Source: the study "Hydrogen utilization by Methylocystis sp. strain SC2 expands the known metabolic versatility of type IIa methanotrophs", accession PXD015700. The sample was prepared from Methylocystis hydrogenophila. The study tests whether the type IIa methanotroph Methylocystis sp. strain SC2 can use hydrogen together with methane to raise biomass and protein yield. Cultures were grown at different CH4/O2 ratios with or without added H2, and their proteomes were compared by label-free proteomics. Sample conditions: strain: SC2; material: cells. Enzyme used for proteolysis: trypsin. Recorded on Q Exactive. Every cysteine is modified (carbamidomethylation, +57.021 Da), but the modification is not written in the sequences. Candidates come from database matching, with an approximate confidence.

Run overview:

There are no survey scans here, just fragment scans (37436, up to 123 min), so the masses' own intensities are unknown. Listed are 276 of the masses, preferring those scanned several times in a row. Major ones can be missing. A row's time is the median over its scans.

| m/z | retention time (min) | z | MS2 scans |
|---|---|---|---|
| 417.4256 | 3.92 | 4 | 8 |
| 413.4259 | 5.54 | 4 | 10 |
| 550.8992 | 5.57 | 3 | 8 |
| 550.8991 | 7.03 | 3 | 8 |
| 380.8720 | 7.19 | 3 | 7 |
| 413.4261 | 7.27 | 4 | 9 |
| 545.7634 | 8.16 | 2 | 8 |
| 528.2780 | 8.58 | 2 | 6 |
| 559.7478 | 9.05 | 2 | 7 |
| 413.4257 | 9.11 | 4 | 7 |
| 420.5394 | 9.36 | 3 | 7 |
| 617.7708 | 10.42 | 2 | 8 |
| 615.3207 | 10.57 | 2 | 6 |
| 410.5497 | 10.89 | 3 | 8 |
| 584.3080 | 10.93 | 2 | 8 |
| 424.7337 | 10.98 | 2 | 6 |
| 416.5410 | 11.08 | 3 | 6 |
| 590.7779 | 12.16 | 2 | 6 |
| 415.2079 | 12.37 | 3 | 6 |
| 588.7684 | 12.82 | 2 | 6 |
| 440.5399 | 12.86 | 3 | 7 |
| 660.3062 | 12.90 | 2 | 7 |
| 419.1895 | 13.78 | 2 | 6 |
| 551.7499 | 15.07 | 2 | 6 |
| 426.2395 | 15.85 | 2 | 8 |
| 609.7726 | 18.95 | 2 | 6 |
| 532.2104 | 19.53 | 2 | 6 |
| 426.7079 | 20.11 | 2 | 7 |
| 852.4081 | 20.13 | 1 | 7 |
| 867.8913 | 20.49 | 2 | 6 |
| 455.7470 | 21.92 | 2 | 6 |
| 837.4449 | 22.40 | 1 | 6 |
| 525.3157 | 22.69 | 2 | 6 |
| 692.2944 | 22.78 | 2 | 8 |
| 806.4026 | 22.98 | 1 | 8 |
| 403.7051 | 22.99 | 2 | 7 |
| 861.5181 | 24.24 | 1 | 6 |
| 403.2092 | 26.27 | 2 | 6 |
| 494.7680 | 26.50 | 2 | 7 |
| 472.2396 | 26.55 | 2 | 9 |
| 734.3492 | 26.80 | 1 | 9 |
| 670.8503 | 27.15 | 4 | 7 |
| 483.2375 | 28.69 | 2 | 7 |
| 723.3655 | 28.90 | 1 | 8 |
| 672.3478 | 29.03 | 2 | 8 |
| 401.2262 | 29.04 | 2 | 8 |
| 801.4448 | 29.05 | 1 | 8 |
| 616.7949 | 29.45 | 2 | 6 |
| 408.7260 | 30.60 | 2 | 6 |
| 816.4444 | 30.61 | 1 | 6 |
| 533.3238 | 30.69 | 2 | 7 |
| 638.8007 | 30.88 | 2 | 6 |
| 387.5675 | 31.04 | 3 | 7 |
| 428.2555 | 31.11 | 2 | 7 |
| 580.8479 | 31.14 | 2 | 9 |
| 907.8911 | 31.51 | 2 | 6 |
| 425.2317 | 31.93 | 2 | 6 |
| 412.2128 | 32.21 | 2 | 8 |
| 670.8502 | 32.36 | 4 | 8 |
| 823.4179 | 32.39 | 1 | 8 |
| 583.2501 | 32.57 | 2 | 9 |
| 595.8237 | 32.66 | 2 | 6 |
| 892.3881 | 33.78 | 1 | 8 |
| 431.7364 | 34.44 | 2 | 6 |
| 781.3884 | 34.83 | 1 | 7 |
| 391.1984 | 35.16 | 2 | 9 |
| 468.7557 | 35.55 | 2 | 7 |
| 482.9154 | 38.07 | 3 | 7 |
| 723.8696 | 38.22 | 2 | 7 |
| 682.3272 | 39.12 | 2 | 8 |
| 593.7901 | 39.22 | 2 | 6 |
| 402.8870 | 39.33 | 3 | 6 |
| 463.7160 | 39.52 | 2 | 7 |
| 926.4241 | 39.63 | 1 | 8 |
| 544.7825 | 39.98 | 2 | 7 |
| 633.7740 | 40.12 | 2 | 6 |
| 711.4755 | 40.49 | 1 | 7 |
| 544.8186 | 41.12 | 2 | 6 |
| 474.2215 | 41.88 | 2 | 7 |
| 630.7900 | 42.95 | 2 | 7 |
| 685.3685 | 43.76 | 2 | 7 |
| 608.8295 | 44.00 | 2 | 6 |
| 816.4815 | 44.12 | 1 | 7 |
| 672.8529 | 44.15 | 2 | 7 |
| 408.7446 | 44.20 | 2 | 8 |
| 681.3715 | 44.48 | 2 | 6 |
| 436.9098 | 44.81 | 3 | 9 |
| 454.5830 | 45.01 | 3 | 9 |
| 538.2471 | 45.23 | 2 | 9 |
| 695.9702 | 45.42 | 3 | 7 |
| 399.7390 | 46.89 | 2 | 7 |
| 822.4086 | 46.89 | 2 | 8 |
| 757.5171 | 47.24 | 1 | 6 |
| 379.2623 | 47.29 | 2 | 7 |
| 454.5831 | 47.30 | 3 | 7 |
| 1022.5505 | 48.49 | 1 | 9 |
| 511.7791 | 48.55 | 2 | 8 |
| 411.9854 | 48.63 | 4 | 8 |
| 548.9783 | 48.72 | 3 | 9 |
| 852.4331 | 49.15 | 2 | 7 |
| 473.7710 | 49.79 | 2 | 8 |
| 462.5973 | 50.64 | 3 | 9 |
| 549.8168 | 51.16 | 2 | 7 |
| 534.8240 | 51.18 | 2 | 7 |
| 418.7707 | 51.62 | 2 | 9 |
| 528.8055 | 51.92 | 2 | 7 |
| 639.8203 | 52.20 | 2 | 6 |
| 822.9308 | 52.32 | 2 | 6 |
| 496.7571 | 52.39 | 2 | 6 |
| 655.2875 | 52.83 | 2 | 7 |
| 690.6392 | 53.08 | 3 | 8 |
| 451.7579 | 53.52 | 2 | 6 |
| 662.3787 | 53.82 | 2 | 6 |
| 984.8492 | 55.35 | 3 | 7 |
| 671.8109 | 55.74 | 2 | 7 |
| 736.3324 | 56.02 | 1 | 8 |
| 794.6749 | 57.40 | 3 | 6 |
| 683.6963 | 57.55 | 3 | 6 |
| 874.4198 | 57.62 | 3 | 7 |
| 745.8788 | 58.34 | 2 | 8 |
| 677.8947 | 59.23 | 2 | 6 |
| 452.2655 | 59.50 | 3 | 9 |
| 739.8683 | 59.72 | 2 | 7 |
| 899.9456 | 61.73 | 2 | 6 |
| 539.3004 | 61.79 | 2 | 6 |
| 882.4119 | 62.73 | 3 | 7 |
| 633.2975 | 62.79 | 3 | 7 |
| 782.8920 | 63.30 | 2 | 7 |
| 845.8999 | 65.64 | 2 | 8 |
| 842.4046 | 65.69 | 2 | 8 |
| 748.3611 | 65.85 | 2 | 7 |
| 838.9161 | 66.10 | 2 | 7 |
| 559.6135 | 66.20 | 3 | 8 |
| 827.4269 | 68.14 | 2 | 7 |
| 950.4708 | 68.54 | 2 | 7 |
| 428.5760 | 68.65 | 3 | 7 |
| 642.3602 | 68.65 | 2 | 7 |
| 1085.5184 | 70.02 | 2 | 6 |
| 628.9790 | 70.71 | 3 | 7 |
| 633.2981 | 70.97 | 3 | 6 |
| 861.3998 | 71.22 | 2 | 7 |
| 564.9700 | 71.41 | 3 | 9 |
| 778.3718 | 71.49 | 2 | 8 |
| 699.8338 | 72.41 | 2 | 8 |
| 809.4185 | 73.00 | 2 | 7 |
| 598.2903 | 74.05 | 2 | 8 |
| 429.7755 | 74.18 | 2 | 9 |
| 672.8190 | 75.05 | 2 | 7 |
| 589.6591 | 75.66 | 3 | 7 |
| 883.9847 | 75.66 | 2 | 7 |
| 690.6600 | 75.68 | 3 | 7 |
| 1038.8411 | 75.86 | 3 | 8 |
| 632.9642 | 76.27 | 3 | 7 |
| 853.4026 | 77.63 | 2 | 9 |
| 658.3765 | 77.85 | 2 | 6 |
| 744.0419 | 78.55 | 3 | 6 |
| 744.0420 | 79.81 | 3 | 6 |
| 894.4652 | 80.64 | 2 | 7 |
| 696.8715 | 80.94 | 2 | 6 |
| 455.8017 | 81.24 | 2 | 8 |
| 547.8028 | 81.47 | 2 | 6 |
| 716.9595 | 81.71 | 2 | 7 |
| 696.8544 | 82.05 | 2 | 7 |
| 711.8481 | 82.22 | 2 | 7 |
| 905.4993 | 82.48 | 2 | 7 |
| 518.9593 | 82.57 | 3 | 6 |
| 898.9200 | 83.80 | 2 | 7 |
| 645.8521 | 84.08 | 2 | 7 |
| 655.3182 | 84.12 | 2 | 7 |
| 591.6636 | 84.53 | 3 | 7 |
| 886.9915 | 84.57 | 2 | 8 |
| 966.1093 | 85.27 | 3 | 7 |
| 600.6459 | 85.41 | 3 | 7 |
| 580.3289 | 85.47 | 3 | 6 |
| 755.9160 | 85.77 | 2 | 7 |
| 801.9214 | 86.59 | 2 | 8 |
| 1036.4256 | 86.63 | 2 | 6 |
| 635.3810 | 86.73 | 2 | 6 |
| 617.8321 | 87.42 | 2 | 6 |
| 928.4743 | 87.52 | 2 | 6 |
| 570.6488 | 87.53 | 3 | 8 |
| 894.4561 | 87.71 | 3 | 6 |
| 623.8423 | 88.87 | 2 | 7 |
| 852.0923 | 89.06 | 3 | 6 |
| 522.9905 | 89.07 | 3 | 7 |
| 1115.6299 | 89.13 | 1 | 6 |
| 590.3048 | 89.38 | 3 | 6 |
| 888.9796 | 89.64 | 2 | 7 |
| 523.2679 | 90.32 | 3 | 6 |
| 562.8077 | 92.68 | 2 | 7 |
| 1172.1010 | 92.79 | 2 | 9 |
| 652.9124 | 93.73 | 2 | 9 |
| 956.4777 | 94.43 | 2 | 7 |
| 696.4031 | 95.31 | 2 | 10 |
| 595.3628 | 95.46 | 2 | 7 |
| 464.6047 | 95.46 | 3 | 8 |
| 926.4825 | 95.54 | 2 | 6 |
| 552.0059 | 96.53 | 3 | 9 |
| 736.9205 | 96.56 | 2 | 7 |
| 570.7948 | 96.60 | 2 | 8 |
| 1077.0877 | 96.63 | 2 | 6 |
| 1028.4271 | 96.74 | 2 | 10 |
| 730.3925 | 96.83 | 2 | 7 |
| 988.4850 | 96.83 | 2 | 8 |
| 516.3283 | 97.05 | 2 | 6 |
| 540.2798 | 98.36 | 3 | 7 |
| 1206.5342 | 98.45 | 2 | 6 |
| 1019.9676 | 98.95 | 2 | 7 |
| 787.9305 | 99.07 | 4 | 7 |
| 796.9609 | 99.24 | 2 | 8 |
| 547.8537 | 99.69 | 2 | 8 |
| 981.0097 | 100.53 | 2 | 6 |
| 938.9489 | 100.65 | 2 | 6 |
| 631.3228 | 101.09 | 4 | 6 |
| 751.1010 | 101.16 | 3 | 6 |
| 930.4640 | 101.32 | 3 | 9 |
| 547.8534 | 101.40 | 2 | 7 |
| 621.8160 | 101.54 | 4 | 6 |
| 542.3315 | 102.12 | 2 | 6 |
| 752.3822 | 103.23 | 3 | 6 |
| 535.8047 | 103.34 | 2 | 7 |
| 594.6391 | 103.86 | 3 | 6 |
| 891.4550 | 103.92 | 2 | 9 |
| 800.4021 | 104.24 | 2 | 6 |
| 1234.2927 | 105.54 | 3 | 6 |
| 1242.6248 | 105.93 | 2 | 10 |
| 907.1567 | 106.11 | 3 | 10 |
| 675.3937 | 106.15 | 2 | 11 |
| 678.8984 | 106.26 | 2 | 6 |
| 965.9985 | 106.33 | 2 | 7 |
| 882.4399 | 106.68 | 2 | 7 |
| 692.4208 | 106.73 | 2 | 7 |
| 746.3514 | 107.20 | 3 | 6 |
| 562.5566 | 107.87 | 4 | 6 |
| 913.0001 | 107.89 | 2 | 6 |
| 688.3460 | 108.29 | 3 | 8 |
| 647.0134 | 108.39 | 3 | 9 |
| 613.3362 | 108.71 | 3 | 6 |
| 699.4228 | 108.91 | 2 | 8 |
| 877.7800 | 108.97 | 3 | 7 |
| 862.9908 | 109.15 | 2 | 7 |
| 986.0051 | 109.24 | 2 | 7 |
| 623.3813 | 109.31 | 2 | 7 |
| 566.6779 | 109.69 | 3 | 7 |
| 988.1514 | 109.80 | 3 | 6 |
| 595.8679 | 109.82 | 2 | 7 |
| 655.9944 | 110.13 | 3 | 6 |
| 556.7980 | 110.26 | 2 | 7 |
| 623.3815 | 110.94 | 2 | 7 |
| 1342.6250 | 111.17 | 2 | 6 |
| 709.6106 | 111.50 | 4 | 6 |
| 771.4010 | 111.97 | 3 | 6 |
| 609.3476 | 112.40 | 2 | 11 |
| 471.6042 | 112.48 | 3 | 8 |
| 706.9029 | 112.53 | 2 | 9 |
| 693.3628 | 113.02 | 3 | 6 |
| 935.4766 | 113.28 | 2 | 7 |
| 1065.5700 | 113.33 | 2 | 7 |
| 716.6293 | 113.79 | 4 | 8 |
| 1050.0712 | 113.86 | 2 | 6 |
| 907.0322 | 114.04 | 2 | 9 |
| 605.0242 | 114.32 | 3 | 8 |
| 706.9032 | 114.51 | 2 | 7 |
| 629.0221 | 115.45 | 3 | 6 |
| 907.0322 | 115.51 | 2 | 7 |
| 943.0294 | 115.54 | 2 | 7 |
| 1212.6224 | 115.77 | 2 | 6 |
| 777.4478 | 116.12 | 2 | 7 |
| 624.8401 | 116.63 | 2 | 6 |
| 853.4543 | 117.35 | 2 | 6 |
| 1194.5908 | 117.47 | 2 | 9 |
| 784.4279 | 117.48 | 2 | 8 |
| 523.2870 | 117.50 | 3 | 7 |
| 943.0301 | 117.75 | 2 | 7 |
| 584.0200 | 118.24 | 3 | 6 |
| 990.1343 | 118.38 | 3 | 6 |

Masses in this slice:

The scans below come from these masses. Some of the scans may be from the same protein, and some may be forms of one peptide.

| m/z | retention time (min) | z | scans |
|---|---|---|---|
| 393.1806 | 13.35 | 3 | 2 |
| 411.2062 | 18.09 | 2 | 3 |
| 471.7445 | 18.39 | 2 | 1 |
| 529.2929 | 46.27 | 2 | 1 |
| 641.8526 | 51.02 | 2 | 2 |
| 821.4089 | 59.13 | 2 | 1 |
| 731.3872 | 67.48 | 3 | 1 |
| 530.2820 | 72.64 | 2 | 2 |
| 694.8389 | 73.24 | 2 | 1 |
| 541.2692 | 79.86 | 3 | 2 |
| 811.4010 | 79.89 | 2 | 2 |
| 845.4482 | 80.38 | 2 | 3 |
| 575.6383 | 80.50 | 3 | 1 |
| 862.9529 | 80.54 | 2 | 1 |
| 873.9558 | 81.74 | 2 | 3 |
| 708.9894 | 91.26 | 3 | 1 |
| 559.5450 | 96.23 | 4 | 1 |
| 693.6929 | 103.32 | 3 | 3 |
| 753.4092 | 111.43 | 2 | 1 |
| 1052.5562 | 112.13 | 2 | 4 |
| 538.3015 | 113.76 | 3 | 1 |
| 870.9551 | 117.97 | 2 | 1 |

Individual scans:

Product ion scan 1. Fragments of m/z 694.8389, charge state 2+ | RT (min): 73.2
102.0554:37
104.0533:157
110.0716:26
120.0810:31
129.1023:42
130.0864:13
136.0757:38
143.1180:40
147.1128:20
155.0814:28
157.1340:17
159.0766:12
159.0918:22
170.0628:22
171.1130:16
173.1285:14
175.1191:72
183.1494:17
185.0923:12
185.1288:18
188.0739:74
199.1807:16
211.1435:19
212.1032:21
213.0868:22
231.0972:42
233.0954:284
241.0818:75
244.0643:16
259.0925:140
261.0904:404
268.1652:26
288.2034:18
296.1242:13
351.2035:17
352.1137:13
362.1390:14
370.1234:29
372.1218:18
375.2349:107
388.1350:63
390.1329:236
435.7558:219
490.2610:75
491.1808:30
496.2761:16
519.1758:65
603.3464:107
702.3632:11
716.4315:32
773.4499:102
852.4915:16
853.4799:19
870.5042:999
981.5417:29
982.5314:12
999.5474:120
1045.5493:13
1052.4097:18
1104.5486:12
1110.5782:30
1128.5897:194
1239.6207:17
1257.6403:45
Match: MEEEPGLLDSLR [high, 99%]
Protein: GyrI-like domain-containing protein (F7D13_01895, A0ABX6EDA5, Methylocystis rosea)
Ion assignments: 175.1191 is y1, 288.2034 is y2, 375.2349 is y3, 490.2610 is y4, 603.3464 is y5, 716.4315 is y6, 773.4499 is y7, 870.5042 is y8, 435.7558 is y8^2, 999.5474 is y9, 1128.5897 is y10, 1257.6403 is y11, 261.0904 is b2, 390.1329 is b3, 519.1758 is b4, 852.4915 is y8-18, 853.4799 is y8-17, 981.5417 is y9-18, 1110.5782 is y10-18, 1239.6207 is y11-18, 372.1218 is b3-18, 233.0954 is a2, 362.1390 is a3, 491.1808 is a4, 143.1180 is internal GL-28, 155.0814 is internal PG, 171.1130 is internal GL, 231.0972 is internal EE-28, 241.0818 is internal EE-18, 259.0925 is internal EE, 268.1652 is internal PGL, 370.1234 is internal EEE-18, 388.1350 is internal EEE, 496.2761 is internal PGLLD, 102.0554 is immonium E, 104.0533 is immonium M

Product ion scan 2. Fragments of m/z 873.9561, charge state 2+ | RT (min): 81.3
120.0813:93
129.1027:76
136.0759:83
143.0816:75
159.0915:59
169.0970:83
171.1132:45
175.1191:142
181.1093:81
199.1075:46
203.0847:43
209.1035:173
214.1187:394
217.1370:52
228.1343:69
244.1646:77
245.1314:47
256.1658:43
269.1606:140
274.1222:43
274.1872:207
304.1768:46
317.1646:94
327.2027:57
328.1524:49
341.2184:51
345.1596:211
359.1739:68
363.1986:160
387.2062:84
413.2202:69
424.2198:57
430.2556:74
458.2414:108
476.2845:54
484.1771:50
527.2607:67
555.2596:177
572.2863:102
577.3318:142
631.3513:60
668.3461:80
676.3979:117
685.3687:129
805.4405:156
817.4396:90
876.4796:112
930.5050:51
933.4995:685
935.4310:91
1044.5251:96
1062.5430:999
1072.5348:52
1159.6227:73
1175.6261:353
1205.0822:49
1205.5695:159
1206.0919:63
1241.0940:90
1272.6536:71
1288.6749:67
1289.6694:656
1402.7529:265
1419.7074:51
Match: AAAMLNIEGAEVTITSR [high, 99%]
Protein: a variant or close relative of Methylenetetrahydrofolate dehydrogenase (F7D13_11775, A0ABX6EJM2, Methylocystis rosea)
Ion assignments: 175.1191 is y1, 363.1986 is y3, 476.2845 is y4, 577.3318 is y5, 676.3979 is y6, 805.4405 is y7, 876.4796 is y8, 933.4995 is y9, 1062.5430 is y10, 1175.6261 is y11, 1289.6694 is y12, 1402.7529 is y13, 143.0816 is b2, 214.1187 is b3, 345.1596 is b4, 458.2414 is b5, 572.2863 is b6, 685.3687 is b7, 1044.5251 is y10-18, 1272.6536 is y12-17, 555.2596 is b6-17, 668.3461 is b7-17, 317.1646 is a4, 203.0847 is internal AM, 217.1370 is internal ML-28, 228.1343 is internal LN, 245.1314 is internal ML, 274.1222 is internal AAM, 341.2184 is internal LNI, 359.1739 is internal MLN, 387.2062 is internal AAML

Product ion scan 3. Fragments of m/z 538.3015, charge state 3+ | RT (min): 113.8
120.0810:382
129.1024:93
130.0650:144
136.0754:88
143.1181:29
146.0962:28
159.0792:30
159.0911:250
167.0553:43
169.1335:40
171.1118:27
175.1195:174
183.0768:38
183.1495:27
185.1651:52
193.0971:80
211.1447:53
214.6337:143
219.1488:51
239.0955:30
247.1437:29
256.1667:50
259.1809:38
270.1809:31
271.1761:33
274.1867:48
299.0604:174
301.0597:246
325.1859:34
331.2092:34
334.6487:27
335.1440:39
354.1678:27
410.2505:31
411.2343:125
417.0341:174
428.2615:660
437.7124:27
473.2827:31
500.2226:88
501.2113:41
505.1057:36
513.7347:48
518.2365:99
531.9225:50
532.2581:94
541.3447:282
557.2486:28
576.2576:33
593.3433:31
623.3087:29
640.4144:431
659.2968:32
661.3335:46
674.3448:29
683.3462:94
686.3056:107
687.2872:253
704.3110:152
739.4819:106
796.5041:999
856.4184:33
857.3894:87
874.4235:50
Match: none found

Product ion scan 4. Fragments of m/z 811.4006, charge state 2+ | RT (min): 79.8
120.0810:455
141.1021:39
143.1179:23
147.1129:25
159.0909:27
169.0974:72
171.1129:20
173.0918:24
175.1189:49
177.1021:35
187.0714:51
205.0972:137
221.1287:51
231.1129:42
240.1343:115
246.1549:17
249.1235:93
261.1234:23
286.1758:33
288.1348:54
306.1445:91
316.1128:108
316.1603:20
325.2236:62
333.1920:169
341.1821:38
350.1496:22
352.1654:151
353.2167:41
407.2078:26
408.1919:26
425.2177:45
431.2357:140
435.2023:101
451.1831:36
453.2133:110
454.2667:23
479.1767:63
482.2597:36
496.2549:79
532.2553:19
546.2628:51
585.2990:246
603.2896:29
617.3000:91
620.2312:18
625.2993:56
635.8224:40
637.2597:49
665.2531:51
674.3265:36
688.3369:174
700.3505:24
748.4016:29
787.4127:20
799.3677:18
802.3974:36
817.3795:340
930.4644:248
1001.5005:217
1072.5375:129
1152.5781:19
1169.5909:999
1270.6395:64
Match: FGFTPAAIEAADNAAR [high, 99%]
Protein: Methylenetetrahydrofolate dehydrogenase (F7D13_11775, A0ABX6EJM2, Methylocystis rosea)
Ion assignments: 175.1189 is y1, 246.1549 is y2, 431.2357 is y4, 546.2628 is y5, 617.3000 is y6, 688.3369 is y7, 817.3795 is y8, 930.4644 is y9, 1001.5005 is y10, 1072.5375 is y11, 1169.5909 is y12, 585.2990 is y12^2, 1270.6395 is y13, 635.8224 is y13^2, 205.0972 is b2, 352.1654 is b3, 453.2133 is b4, 799.3677 is y8-18, 700.3505 is y14-18^2, 435.2023 is b4-18, 532.2553 is b5-18, 603.2896 is b6-18, 674.3265 is b7-18, 787.4127 is b8-18, 177.1021 is a2, 425.2177 is a4, 802.3974 is parent-18^2, 141.1021 is internal PA-28, 169.0974 is internal PA, 187.0714 is internal AD, 221.1287 is internal FT-28, 231.1129 is internal FT-18, 240.1343 is internal PAA, 249.1235 is internal FT, 288.1348 is internal GFT-18, 306.1445 is internal GFT, 341.1821 is internal TPAA, 353.2167 is internal PAAI, 482.2597 is internal PAAIE, 120.0810 is immonium F

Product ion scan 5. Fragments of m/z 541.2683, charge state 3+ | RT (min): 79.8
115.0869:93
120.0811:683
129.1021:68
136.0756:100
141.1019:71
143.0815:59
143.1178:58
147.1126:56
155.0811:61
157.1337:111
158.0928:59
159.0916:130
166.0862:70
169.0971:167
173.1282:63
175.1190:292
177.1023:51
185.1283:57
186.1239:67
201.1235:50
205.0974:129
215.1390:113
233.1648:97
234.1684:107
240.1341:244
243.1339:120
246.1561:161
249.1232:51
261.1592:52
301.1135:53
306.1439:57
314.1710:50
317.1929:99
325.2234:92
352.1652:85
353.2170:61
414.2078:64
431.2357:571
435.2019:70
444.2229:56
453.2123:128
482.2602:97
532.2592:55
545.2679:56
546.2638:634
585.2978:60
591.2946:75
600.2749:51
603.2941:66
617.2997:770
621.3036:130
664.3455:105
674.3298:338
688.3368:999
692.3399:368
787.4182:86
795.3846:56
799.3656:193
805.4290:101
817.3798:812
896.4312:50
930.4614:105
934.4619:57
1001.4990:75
The same neutral mass as scan 4, at another charge and at about the same time. The peaks in common include that scan's y4, y5, y6, y7, y8, y9, y10 and y12^2.
Match: FGFTPAAIEAADNAAR [high, 99%]
Protein: Methylenetetrahydrofolate dehydrogenase (F7D13_11775, A0ABX6EJM2, Methylocystis rosea)
Ion assignments: 175.1190 is y1, 246.1561 is y2, 317.1929 is y3, 431.2357 is y4, 546.2638 is y5, 617.2997 is y6, 688.3368 is y7, 817.3798 is y8, 930.4614 is y9, 1001.4990 is y10, 585.2978 is y12^2, 205.0974 is b2, 352.1652 is b3, 453.2123 is b4, 621.3036 is b6, 692.3399 is b7, 805.4290 is b8, 934.4619 is b9, 158.0928 is y1-17, 414.2078 is y4-17, 600.2749 is y6-17, 799.3656 is y8-18, 435.2019 is b4-18, 532.2592 is b5-18, 603.2941 is b6-18, 674.3298 is b7-18, 787.4182 is b8-18, 177.1023 is a2, 664.3455 is a7, 115.0869 is internal AA-28, 141.1019 is internal PA-28, 143.0815 is internal AA, 157.1337 is internal AI-28, 169.0971 is internal PA, 185.1283 is internal AI, 215.1390 is internal IE-28, 240.1341 is internal PAA, 243.1339 is internal IE, 249.1232 is internal FT, 301.1135 is internal ADN, 306.1439 is internal GFT, 314.1710 is internal AIE, 353.2170 is internal PAAI, 482.2602 is internal PAAIE, 120.0811 is immonium F

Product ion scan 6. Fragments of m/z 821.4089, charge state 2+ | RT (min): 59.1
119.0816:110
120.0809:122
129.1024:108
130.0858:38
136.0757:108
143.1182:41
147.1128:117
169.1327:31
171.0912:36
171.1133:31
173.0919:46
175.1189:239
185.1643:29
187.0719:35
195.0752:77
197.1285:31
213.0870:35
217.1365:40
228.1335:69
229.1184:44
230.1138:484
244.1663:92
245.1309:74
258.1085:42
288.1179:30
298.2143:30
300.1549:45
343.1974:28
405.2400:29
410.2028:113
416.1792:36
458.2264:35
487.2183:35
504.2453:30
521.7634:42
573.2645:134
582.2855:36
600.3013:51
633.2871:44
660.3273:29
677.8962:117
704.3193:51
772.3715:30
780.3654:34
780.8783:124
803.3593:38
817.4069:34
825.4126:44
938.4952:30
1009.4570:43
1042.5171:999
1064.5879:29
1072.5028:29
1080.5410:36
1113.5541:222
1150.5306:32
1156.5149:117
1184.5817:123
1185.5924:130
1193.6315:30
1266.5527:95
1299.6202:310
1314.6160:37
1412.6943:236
Match: TQIDAAPQLAEDVDR [high, 99%]
Protein: RNA-binding protein (F7D13_10600, A0ABX6EI67, Methylocystis rosea)
Ion assignments: 175.1189 is y1, 504.2453 is y4, 633.2871 is y5, 704.3193 is y6, 817.4069 is y7, 1042.5171 is y9, 521.7634 is y9^2, 1113.5541 is y10, 1184.5817 is y11, 1299.6202 is y12, 1412.6943 is y13, 230.1138 is b2, 343.1974 is b3, 458.2264 is b4, 600.3013 is b6, 825.4126 is b8, 938.4952 is b9, 487.2183 is y4-17, 213.0870 is b2-17, 582.2855 is b6-18, 187.0719 is internal DA, 229.1184 is internal ID, 258.1085 is internal DAA, 300.1549 is internal IDA, 1185.5924 is y11 M+1

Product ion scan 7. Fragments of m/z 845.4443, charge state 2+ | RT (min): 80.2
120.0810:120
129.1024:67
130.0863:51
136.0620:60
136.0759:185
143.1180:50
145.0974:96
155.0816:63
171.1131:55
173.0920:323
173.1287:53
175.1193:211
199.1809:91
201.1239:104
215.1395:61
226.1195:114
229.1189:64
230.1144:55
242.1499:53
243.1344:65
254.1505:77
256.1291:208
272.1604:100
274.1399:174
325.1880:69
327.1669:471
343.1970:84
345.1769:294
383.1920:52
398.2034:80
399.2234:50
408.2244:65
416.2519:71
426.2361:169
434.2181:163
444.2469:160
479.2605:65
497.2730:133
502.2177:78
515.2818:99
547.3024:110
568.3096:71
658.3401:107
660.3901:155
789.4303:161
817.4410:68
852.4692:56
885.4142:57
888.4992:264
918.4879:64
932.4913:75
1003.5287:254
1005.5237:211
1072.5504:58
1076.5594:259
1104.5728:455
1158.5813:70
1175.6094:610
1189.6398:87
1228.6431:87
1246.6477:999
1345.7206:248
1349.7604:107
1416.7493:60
Match: TATAVAATDVELLCVR [high, 99%]
Protein: Cyclic nucleotide-binding domain-containing protein (F7D13_09525, A0ABX6EHY3, Methylocystis rosea)
Ion assignments: 175.1193 is y1, 434.2181 is y3, 547.3024 is y4, 660.3901 is y5, 789.4303 is y6, 888.4992 is y7, 1003.5287 is y8, 1104.5728 is y9, 1175.6094 is y10, 1246.6477 is y11, 1345.7206 is y12, 1416.7493 is y13, 173.0920 is b2, 274.1399 is b3, 345.1769 is b4, 444.2469 is b5, 515.2818 is b6, 1158.5813 is y10-17, 1228.6431 is y11-18, 155.0816 is b2-18, 256.1291 is b3-18, 327.1669 is b4-18, 426.2361 is b5-18, 497.2730 is b6-18, 568.3096 is b7-18, 145.0974 is a2, 416.2519 is a5, 143.1180 is internal AV-28, 171.1131 is internal AV, 201.1239 is internal VE-28, 215.1395 is internal EL-28, 229.1189 is internal VE, 242.1499 is internal AVA, 243.1344 is internal EL, 254.1505 is internal TAV-18, 272.1604 is internal TAV, 343.1970 is internal ATAV

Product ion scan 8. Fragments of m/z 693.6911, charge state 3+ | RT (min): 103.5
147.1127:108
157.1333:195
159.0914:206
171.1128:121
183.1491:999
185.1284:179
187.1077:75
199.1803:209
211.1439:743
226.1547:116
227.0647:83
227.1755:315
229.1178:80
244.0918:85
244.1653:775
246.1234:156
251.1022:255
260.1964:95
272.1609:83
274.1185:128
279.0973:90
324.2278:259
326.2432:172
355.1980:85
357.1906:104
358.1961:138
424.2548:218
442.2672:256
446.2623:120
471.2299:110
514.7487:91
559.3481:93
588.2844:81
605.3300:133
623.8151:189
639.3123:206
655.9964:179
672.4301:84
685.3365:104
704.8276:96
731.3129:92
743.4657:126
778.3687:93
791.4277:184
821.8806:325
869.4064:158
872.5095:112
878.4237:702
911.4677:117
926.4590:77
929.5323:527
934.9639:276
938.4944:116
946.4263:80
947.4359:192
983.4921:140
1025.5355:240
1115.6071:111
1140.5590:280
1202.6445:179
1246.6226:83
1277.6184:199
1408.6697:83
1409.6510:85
Match: LPILSFMHDSFVSYPTPK [high, 99%]
Protein: Cytochrome b (EHO51_07250, A0A3G8M3H7, Methylocystis rosea)
Ion assignments: 147.1127 is y1, 244.1653 is y2, 442.2672 is y4, 605.3300 is y5, 791.4277 is y7, 938.4944 is y8, 1025.5355 is y9, 1140.5590 is y10, 1277.6184 is y11, 639.3123 is y11^2, 1408.6697 is y12, 704.8276 is y12^2, 778.3687 is y13^2, 821.8806 is y14^2, 878.4237 is y15^2, 934.9639 is y16^2, 983.4921 is y17^2, 655.9964 is y17^3, 211.1439 is b2, 324.2278 is b3, 226.1547 is y2-18, 424.2548 is y4-18, 926.4590 is y16-17^2, 183.1491 is a2, 187.1077 is internal VS, 199.1803 is internal IL-28, 227.1755 is internal IL, 251.1022 is internal SY

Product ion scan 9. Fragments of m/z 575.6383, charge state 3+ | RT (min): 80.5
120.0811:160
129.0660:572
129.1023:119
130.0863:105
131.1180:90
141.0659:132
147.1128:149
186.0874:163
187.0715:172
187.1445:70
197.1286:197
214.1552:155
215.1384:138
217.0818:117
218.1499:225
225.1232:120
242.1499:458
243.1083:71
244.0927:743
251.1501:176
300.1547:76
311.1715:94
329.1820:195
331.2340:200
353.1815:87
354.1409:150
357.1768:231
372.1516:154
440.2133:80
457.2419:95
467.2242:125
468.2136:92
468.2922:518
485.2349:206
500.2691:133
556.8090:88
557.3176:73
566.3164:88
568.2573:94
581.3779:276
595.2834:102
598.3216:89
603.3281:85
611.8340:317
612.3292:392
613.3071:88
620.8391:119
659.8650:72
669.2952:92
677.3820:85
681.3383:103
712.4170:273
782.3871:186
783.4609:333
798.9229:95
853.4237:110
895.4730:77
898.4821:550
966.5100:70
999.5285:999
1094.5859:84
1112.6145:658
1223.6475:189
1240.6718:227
Match: GAGGEIQLTDAMIHLAK [high, 99%]
Protein: UTP--glucose-1-phosphate uridylyltransferase (galU, A0ABX6EMT8, Methylocystis rosea)
Ion assignments: 147.1128 is y1, 218.1499 is y2, 331.2340 is y3, 468.2922 is y4, 581.3779 is y5, 712.4170 is y6, 783.4609 is y7, 898.4821 is y8, 999.5285 is y9, 500.2691 is y9^2, 1112.6145 is y10, 556.8090 is y10^2, 1240.6718 is y11, 620.8391 is y11^2, 677.3820 is y12^2, 798.9229 is y15^2, 129.0660 is b2, 186.0874 is b3, 243.1083 is b4, 372.1516 is b5, 485.2349 is b6, 129.1023 is y1-18, 130.0863 is y1-17, 1223.6475 is y11-17, 611.8340 is y11-18^2, 612.3292 is y11-17^2, 354.1409 is b5-18, 467.2242 is b6-18, 595.2834 is b7-18, 457.2419 is a6, 187.0715 is internal GE, 187.1445 is internal LT-28, 197.1286 is internal LT-18, 214.1552 is internal IQ-28, 215.1384 is internal LT, 217.0818 is internal TD, 242.1499 is internal IQ, 244.0927 is internal GGE, 251.1501 is internal IH, 300.1547 is internal GEI, 357.1768 is internal GGEI

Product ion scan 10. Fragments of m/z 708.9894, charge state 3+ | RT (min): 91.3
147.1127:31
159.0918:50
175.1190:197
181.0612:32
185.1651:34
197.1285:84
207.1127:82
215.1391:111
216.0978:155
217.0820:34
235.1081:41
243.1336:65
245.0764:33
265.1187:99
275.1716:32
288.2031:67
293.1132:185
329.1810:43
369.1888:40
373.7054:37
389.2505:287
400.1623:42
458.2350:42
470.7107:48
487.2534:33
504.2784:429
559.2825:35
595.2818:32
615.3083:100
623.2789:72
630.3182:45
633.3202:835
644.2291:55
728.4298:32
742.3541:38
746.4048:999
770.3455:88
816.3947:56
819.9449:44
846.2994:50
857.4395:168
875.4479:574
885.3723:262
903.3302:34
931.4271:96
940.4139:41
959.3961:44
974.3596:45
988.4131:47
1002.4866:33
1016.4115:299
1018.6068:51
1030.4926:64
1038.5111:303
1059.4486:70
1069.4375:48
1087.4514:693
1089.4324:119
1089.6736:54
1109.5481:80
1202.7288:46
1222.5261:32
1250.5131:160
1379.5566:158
Match: GAIEDHFDMAYELEDTLR [high, 99%]
Protein: UTP--glucose-1-phosphate uridylyltransferase (galU, A0ABX6EMT8, Methylocystis rosea)
Ion assignments: 175.1190 is y1, 288.2031 is y2, 389.2505 is y3, 504.2784 is y4, 633.3202 is y5, 746.4048 is y6, 373.7054 is y6^2, 875.4479 is y7, 1038.5111 is y8, 1109.5481 is y9, 623.2789 is b6, 770.3455 is b7, 885.3723 is b8, 1016.4115 is b9, 1087.4514 is b10, 1250.5131 is b11, 1379.5566 is b12, 487.2534 is y4-17, 615.3083 is y5-18, 857.4395 is y7-18, 1069.4375 is b10-18, 595.2818 is a6, 742.3541 is a7, 988.4131 is a9, 1222.5261 is a11, 197.1285 is internal TL-18, 207.1127 is internal AY-28, 215.1391 is internal TL, 217.0820 is internal DT, 235.1081 is internal AY, 243.1336 is internal IE, 245.0764 is internal ED, 265.1187 is internal YE-28, 293.1132 is internal YE, 400.1623 is internal DHF

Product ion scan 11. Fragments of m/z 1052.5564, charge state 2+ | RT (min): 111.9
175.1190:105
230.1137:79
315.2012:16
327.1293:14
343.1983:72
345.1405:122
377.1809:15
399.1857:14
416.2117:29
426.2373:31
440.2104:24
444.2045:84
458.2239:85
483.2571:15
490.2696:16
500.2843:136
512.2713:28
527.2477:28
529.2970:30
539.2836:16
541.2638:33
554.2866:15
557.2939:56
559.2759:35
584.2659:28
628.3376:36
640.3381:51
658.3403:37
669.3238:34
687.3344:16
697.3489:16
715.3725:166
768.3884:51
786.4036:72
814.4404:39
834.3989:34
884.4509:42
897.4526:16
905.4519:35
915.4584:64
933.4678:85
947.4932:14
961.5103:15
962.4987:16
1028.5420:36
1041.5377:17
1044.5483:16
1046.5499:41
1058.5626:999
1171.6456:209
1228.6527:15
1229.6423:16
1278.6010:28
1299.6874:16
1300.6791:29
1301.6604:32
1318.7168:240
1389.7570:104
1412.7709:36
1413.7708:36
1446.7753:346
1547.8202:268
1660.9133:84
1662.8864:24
Match: unassigned

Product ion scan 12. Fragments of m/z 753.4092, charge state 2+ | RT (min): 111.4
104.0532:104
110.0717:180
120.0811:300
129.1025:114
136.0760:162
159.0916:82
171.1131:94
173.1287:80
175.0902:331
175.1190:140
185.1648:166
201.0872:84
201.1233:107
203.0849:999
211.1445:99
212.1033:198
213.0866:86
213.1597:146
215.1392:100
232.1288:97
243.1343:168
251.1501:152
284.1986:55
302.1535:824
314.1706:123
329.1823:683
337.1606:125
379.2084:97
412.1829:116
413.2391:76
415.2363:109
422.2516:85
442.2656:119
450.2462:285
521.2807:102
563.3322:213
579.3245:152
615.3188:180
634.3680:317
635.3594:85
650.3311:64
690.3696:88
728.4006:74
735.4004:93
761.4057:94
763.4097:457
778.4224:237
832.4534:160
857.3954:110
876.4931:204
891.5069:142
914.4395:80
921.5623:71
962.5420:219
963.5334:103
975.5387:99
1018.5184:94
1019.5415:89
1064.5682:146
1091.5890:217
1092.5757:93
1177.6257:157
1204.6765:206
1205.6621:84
Match: MAVLEALAQHLPNV [high, 99%]
Protein: Aspartate carbamoyltransferase (pyrB, A0A9W6GUK3, Methylocystis echinoides)
Ion assignments: 232.1288 is y2, 329.1823 is y3, 442.2656 is y4, 579.3245 is y5, 778.4224 is y7, 891.5069 is y8, 962.5420 is y9, 1091.5890 is y10, 1204.6765 is y11, 203.0849 is b2, 302.1535 is b3, 415.2363 is b4, 615.3188 is b6, 728.4006 is b7, 1064.5682 is b10, 1177.6257 is b11, 175.0902 is a2, 171.1131 is internal AV, 185.1648 is internal VL-28, 201.0872 is internal EA, 211.1445 is internal LP, 212.1033 is internal PN, 213.1597 is internal VL, 215.1392 is internal LE-28, 243.1343 is internal LE, 251.1501 is internal HL, 284.1986 is internal AVL, 314.1706 is internal LEA, 337.1606 is internal AQH, 379.2084 is internal QHL, 413.2391 is internal AVLE, 450.2462 is internal LAQH, 104.0532 is immonium M, 110.0717 is immonium H

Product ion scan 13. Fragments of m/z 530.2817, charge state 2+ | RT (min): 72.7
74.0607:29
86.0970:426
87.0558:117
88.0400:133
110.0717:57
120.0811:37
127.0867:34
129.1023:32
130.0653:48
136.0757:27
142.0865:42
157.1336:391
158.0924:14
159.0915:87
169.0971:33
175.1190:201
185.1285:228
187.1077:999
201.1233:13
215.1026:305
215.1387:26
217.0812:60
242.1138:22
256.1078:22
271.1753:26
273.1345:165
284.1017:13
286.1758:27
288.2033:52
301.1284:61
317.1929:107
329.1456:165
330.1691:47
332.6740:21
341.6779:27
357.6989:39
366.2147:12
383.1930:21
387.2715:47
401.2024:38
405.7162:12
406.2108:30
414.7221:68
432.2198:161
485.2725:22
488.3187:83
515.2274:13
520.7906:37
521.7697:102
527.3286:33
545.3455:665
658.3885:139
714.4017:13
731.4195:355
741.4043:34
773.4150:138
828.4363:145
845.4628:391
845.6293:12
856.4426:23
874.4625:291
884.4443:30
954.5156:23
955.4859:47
Match: DVNWGTVLR [high, 99%]
Protein: Cytochrome b (EHO51_07250, A0A3G8M3H7, Methylocystis rosea)
Ion assignments: 175.1190 is y1, 288.2033 is y2, 387.2715 is y3, 488.3187 is y4, 545.3455 is y5, 731.4195 is y6, 366.2147 is y6^2, 845.4628 is y7, 215.1026 is b2, 329.1456 is b3, 515.2274 is b4, 158.0924 is y1-17, 271.1753 is y2-17, 527.3286 is y5-18, 357.6989 is y6-17^2, 828.4363 is y7-17, 414.7221 is y7-17^2, 88.0400 is a1, 187.1077 is a2, 521.7697 is parent-17^2, 201.1233 is internal TV, 273.1345 is internal NW-28, 301.1284 is internal NW, 74.0607 is immonium T, 86.0970 is immonium L/I, 87.0558 is immonium N, 159.0915 is immonium W

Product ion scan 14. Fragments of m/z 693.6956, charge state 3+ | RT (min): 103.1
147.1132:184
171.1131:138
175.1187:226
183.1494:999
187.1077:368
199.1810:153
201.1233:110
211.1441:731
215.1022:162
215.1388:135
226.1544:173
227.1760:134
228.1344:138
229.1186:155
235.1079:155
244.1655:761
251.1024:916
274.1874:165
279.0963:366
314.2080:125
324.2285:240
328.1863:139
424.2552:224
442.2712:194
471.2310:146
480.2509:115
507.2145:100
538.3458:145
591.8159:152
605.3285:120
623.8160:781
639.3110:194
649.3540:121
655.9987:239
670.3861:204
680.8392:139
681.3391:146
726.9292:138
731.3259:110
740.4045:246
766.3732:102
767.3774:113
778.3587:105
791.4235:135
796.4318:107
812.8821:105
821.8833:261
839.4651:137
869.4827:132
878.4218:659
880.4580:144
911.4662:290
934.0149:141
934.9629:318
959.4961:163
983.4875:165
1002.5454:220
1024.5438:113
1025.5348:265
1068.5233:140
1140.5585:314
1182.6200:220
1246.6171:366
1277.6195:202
The same precursor as scan 8 and at about the same time. The peaks in common include that scan's y11, y11^2, y13^2, y14^2, y15^2, y16^2, y17^2 and y17^3.
Match: LPILSFMHDSFVSYPTPK [fairly high, 90%]
Protein: Cytochrome b (EHO51_07250, A0A3G8M3H7, Methylocystis rosea)
Ion assignments: 147.1132 is y1, 244.1655 is y2, 442.2712 is y4, 605.3285 is y5, 791.4235 is y7, 1025.5348 is y9, 1140.5585 is y10, 1277.6195 is y11, 639.3110 is y11^2, 778.3587 is y13^2, 821.8833 is y14^2, 878.4218 is y15^2, 934.9629 is y16^2, 983.4875 is y17^2, 655.9987 is y17^3, 211.1441 is b2, 324.2285 is b3, 226.1544 is y2-18, 328.1863 is y3-17, 424.2552 is y4-18, 812.8821 is y14-18^2, 183.1494 is a2, 187.1077 is internal VS, 199.1810 is internal IL-28, 201.1233 is internal LS, 227.1760 is internal IL, 235.1079 is internal SF, 251.1024 is internal SY, 314.2080 is internal ILS

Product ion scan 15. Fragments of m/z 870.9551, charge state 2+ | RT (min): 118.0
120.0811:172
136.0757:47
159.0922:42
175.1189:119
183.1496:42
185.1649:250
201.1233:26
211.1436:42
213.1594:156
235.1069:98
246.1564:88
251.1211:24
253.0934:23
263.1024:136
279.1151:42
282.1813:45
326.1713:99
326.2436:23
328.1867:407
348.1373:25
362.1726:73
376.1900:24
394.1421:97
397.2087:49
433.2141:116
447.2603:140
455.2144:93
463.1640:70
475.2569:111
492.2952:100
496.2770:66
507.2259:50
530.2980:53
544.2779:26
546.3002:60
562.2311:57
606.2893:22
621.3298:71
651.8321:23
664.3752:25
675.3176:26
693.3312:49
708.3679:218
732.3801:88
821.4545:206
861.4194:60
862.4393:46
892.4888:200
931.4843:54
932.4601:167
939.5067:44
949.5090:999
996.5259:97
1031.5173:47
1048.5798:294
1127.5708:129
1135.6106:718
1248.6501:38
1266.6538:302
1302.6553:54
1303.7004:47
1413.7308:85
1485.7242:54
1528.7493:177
Match: unassigned
Some peaks fit a peptide that may have been co-isolated: TALVAHAFQGMPLDEVAEWLGSNR (3+), giving 175.1189 is y1, 433.2141 is y4, 546.3002 is y5, 664.3752 is b7, 732.3801 is y6, 861.4194 is y7, 932.4601 is y8, 939.5067 is b9, 996.5259 is b10, 1127.5708 is b11, 1485.7242 is y13

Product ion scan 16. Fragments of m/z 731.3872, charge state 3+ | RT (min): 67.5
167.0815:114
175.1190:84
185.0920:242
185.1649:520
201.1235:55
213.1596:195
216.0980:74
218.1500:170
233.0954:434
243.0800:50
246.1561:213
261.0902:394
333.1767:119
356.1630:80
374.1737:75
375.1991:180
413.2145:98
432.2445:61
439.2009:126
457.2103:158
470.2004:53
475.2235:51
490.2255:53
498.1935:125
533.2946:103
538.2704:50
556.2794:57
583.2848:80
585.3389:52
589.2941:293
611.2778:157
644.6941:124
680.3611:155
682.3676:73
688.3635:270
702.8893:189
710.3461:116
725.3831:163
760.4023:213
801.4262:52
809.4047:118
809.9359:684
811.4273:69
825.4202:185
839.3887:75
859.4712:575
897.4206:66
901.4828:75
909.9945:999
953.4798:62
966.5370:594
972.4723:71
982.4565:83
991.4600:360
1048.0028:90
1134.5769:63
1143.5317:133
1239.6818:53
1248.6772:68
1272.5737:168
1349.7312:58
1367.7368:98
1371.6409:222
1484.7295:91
Match: EMLTVVDRPVVQHVVDEAR [high, 99%]
Protein: UTP--glucose-1-phosphate uridylyltransferase (galU, A0ABX6EMT8, Methylocystis rosea)
Ion assignments: 175.1190 is y1, 246.1561 is y2, 375.1991 is y3, 490.2255 is y4, 589.2941 is y5, 688.3635 is y6, 825.4202 is y7, 413.2145 is y7^2, 953.4798 is y8, 1248.6772 is y11, 702.8893 is y12^2, 760.4023 is y13^2, 809.9359 is y14^2, 859.4712 is y15^2, 909.9945 is y16^2, 966.5370 is y17^2, 644.6941 is y17^3, 261.0902 is b2, 374.1737 is b3, 475.2235 is b4, 1239.6818 is b11, 1367.7368 is b12, 801.4262 is y14-17^2, 901.4828 is y16-17^2, 243.0800 is b2-18, 356.1630 is b3-18, 457.2103 is b4-18, 556.2794 is b5-18, 1349.7312 is b12-18, 233.0954 is a2, 725.3831 is parent-18^3, 201.1235 is internal TV
Probably co-isolated: VLSTDGHIVEGNYEFTVDAK (3+), giving 213.1596 is b2, 218.1500 is y2, 333.1767 is y3, 432.2445 is y4, 533.2946 is y5, 680.3611 is y6, 710.3461 is b7, 809.4047 is y7, 972.4723 is y8, 1143.5317 is y10, 1272.5737 is y11, 1371.6409 is y12, 1484.7295 is y13

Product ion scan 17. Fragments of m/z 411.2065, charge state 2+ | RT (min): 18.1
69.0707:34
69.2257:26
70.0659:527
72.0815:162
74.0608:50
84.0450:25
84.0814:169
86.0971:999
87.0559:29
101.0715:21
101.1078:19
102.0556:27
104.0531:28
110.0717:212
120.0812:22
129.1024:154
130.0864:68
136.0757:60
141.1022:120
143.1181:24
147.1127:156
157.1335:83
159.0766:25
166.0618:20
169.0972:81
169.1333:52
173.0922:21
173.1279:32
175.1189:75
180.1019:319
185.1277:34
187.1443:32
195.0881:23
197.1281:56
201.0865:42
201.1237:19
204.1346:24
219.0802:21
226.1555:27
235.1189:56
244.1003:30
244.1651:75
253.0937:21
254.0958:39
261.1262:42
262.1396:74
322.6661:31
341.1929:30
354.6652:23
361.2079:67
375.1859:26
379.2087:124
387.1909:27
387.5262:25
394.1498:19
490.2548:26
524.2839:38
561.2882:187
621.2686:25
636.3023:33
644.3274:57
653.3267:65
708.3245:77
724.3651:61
Match: unknown

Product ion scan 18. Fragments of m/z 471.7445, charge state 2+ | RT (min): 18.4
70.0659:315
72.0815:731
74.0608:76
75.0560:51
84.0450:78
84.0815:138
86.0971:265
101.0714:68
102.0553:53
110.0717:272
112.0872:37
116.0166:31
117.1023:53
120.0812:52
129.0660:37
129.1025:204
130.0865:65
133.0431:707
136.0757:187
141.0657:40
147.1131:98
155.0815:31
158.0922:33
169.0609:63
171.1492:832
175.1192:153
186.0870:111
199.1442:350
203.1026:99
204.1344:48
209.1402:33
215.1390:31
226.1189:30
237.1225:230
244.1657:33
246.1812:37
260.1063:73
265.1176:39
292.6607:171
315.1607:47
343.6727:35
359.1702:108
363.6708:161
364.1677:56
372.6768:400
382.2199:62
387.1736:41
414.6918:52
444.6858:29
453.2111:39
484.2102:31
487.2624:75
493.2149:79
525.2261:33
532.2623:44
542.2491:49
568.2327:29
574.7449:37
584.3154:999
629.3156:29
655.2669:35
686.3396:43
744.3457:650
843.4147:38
Match: no reliable match

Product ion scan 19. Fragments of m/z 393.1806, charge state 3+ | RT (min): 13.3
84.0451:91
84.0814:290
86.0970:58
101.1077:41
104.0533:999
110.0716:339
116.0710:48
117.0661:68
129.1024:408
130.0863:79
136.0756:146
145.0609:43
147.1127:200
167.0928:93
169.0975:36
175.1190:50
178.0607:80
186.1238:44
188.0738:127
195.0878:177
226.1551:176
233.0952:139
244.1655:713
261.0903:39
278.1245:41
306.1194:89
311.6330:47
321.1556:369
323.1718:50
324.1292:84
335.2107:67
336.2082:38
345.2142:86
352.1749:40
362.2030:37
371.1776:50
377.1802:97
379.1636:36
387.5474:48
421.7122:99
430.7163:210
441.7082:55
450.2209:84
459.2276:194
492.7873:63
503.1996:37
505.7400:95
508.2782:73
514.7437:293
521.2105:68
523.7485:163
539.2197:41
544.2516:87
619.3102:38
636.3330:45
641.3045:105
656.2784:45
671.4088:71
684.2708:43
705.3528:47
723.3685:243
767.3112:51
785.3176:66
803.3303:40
Match: MEGHSQYTPK [high, 99%]
Protein: Cytochrome b (EHO51_07250, A0A3G8M3H7, Methylocystis rosea)
Ion assignments: 147.1127 is y1, 244.1655 is y2, 345.2142 is y3, 508.2782 is y4, 636.3330 is y5, 723.3685 is y6, 430.7163 is y7^2, 459.2276 is y8^2, 523.7485 is y9^2, 261.0903 is b2, 129.1024 is y1-18, 130.0863 is y1-17, 226.1551 is y2-18, 619.3102 is y5-17, 705.3528 is y6-18, 421.7122 is y7-18^2, 450.2209 is y8-18^2, 514.7437 is y9-18^2, 233.0952 is a2, 167.0928 is internal GH-28, 195.0878 is internal GH, 306.1194 is internal EGH-18, 324.1292 is internal EGH, 379.1636 is internal SQY, 84.0451 is immonium E-18, 84.0814 is immonium K-17, 101.1077 is immonium K, 104.0533 is immonium M, 110.0716 is immonium H, 136.0756 is immonium Y

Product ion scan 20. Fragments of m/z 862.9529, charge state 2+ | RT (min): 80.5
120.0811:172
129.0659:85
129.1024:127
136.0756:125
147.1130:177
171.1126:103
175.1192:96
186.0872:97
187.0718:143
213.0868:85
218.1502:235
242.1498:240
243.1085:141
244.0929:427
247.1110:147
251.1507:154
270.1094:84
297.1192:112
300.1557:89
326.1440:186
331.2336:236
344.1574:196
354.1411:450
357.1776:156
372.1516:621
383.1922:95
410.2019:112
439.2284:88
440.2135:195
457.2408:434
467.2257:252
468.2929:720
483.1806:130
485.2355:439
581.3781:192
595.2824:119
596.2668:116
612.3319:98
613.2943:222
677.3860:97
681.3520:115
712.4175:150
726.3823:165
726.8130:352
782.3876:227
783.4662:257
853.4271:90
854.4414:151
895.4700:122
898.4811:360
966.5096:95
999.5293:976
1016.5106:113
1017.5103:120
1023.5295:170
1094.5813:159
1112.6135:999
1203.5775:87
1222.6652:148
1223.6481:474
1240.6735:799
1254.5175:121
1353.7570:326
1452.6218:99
The same neutral mass as scan 9, at another charge and at about the same time. The peaks in common include that scan's y4, y5, y6, y8, y9, y10, y11 and y12^2.
Match: GAGGEIQLTDAMIHLAK [high, 99%]
Protein: UTP--glucose-1-phosphate uridylyltransferase (galU, A0ABX6EMT8, Methylocystis rosea)
Ion assignments: 147.1130 is y1, 218.1502 is y2, 331.2336 is y3, 468.2929 is y4, 581.3781 is y5, 712.4175 is y6, 898.4811 is y8, 999.5293 is y9, 1112.6135 is y10, 1240.6735 is y11, 1353.7570 is y12, 677.3860 is y12^2, 129.0659 is b2, 186.0872 is b3, 243.1085 is b4, 372.1516 is b5, 485.2355 is b6, 613.2943 is b7, 726.3823 is b8, 129.1024 is y1-18, 1222.6652 is y11-18, 1223.6481 is y11-17, 612.3319 is y11-17^2, 354.1411 is b5-18, 467.2257 is b6-18, 595.2824 is b7-18, 596.2668 is b7-17, 344.1574 is a5, 457.2408 is a6, 854.4414 is parent-17^2, 187.0718 is internal GE, 242.1498 is internal IQ, 244.0929 is internal GGE, 251.1507 is internal IH, 300.1557 is internal GEI, 357.1776 is internal GGEI

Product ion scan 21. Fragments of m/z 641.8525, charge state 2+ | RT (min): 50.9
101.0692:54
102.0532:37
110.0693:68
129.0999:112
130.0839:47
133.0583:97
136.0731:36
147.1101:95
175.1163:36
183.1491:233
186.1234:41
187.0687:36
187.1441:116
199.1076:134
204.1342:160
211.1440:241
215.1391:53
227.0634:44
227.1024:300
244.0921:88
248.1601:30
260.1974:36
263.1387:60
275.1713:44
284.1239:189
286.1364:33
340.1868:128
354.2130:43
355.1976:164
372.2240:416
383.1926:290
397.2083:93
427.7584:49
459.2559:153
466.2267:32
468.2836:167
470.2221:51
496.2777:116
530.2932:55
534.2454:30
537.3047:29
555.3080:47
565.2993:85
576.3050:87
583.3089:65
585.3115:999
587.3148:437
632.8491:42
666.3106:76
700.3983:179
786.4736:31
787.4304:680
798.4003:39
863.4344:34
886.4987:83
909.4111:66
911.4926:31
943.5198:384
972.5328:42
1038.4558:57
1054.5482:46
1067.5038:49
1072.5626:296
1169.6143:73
Match: LPEGVSIGASPAGK [high, 99%]
Protein: GyrI-like domain-containing protein (F7D13_01895, A0ABX6EDA5, Methylocystis rosea)
Ion assignments: 147.1101 is y1, 204.1342 is y2, 275.1713 is y3, 372.2240 is y4, 459.2559 is y5, 530.2932 is y6, 587.3148 is y7, 700.3983 is y8, 787.4304 is y9, 886.4987 is y10, 943.5198 is y11, 1072.5626 is y12, 1169.6143 is y13, 585.3115 is y13^2, 211.1440 is b2, 340.1868 is b3, 397.2083 is b4, 496.2777 is b5, 583.3089 is b6, 130.0839 is y1-17, 186.1234 is y2-18, 354.2130 is y4-18, 355.1976 is y4-17, 1054.5482 is y12-18, 576.3050 is y13-18^2, 565.2993 is b6-18, 183.1491 is a2, 468.2836 is a5, 632.8491 is parent-18^2, 199.1076 is internal PE-28, 227.1024 is internal PE, 284.1239 is internal PEG, 383.1926 is internal PEGV, 470.2221 is internal PEGVS

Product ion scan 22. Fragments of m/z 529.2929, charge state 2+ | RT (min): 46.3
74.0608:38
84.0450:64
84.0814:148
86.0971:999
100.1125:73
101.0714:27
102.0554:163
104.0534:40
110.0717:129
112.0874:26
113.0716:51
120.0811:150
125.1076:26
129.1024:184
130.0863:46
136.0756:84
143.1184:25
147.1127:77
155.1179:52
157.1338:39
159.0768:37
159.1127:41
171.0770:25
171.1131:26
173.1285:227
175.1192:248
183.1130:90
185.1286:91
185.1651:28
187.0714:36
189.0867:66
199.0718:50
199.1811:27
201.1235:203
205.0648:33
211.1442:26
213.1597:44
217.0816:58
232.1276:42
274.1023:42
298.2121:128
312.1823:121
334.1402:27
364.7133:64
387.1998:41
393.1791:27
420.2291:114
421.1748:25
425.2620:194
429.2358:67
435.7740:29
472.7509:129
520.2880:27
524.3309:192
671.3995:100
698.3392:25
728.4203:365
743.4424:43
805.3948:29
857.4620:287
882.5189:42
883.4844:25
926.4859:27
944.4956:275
Match: LSEGFVLHR [high, 99%]
Protein: Cyclic nucleotide-binding domain-containing protein (F7D13_09525, A0ABX6EHY3, Methylocystis rosea)
Ion assignments: 175.1192 is y1, 425.2620 is y3, 524.3309 is y4, 671.3995 is y5, 728.4203 is y6, 364.7133 is y6^2, 857.4620 is y7, 429.2358 is y7^2, 944.4956 is y8, 472.7509 is y8^2, 201.1235 is b2, 420.2291 is y7-18^2, 926.4859 is y8-18, 183.1130 is b2-18, 173.1285 is a2, 520.2880 is parent-18^2, 159.0768 is internal EG-28, 185.1651 is internal VL-28, 187.0714 is internal EG, 189.0867 is internal SE-28, 199.0718 is internal SE-18, 213.1597 is internal VL, 217.0816 is internal SE, 274.1023 is internal SEG, 334.1402 is internal EGF, 421.1748 is internal SEGF, 84.0450 is immonium E-18, 86.0971 is immonium L/I, 102.0554 is immonium E, 110.0717 is immonium H, 112.0874 is immonium R-17, 120.0811 is immonium F

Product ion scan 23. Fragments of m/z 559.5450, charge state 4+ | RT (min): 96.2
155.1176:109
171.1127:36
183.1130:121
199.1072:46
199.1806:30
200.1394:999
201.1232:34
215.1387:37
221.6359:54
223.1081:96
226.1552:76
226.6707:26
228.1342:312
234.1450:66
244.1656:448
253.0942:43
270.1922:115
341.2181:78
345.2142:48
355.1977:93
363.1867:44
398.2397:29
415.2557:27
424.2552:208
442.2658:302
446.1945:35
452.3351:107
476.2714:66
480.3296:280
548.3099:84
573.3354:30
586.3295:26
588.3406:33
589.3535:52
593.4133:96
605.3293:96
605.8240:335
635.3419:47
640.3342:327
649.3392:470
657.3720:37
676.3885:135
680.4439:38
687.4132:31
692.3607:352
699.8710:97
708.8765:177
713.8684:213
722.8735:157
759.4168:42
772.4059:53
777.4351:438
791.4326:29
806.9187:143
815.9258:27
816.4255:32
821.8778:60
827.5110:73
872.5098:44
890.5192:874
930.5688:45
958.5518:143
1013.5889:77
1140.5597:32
Compared with scan 14, the neutral mass is about 156.09 Da heavier. The peaks in common include scan 14's y2, y4, y5, y7, y10 and y14^2.
Match: RLPILSFMHDSFVSYPTPK [high, 99%]
Protein: Cytochrome b (EHO51_07250, A0A3G8M3H7, Methylocystis rosea)
Ion assignments: 244.1656 is y2, 345.2142 is y3, 442.2658 is y4, 221.6359 is y4^2, 605.3293 is y5, 692.3607 is y6, 791.4326 is y7, 1140.5597 is y10, 821.8778 is y14^2, 270.1922 is b2, 480.3296 is b4, 593.4133 is b5, 680.4439 is b6, 827.5110 is b7, 958.5518 is b8, 548.3099 is b9^2, 605.8240 is b10^2, 649.3392 is b11^2, 722.8735 is b12^2, 772.4059 is b13^2, 815.9258 is b14^2, 226.1552 is y2-18, 424.2552 is y4-18, 640.3342 is b11-18^2, 713.8684 is b12-18^2, 806.9187 is b14-18^2, 452.3351 is a4, 171.1127 is internal PT-28, 183.1130 is internal LS-18, 199.1072 is internal PT, 201.1232 is internal LS, 253.0942 is internal HD, 816.4255 is b14^2 M+1

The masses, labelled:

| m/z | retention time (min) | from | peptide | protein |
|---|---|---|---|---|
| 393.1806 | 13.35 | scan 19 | MEGHSQYTPK | Cytochrome b (A0A3G8M3H7) |
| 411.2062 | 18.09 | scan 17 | unassigned | - |
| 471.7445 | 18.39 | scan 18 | unassigned | - |
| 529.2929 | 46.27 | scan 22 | LSEGFVLHR | Cyclic nucleotide-binding domain-containing protein (A0ABX6EHY3) |
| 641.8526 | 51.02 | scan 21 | LPEGVSIGASPAGK | GyrI-like domain-containing protein (A0ABX6EDA5) |
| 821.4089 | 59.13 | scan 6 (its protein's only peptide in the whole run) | TQIDAAPQLAEDVDR | RNA-binding protein (A0ABX6EI67) (rests on one peptide) |
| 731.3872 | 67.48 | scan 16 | EMLTVVDRPVVQHVVDEAR | galU |
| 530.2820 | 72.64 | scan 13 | DVNWGTVLR | Cytochrome b (A0A3G8M3H7) |
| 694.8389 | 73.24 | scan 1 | MEEEPGLLDSLR | GyrI-like domain-containing protein (A0ABX6EDA5) |
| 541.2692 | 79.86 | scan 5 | FGFTPAAIEAADNAAR | Methylenetetrahydrofolate dehydrogenase (A0ABX6EJM2) |
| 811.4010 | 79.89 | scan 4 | FGFTPAAIEAADNAAR | Methylenetetrahydrofolate dehydrogenase (A0ABX6EJM2) |
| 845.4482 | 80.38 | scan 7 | TATAVAATDVELLCVR | Cyclic nucleotide-binding domain-containing protein (A0ABX6EHY3) |
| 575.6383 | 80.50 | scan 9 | GAGGEIQLTDAMIHLAK | galU |
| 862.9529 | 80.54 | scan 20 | GAGGEIQLTDAMIHLAK | galU |
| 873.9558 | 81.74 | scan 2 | AAAMLNIEGAEVTITSR | a variant or close relative of Methylenetetrahydrofolate dehydrogenase (A0ABX6EJM2) |
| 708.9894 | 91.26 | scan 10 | GAIEDHFDMAYELEDTLR | galU |
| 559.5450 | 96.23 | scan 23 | RLPILSFMHDSFVSYPTPK | Cytochrome b (A0A3G8M3H7) |
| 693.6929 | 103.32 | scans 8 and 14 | LPILSFMHDSFVSYPTPK | Cytochrome b (A0A3G8M3H7) |
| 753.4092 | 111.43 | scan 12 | MAVLEALAQHLPNV | pyrB |
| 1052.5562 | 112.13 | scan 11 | unassigned | - |
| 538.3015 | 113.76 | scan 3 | unassigned | - |
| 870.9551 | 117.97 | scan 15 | unassigned | - |

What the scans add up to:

- Scans 1 and 21: 2 peptides of GyrI-like domain-containing protein (F7D13_01895, A0ABX6EDA5, Methylocystis rosea). These scans cover residues 1-12 and 200-213 of its 272 residues.
- Scans 2, 4 and 5: 2 peptides of Methylenetetrahydrofolate dehydrogenase (F7D13_11775, A0ABX6EJM2, Methylocystis rosea) or of its close relatives.
- Scans 7 and 22: 2 peptides of Cyclic nucleotide-binding domain-containing protein (F7D13_09525, A0ABX6EHY3, Methylocystis rosea). These scans cover residues 105-113 and 157-172 of its 210 residues.
- Scans 8, 13, 14, 19 and 23: 4 peptides of Cytochrome b (EHO51_07250, A0A3G8M3H7, Methylocystis rosea). These scans cover residues 1-10, 20-38 and 85-93 of its 412 residues.
- Scans 9, 10, 16 and 20: 3 peptides of UTP--glucose-1-phosphate uridylyltransferase (galU, A0ABX6EMT8, Methylocystis rosea). These scans cover residues 29-47, 63-80 and 229-245 of its 294 residues.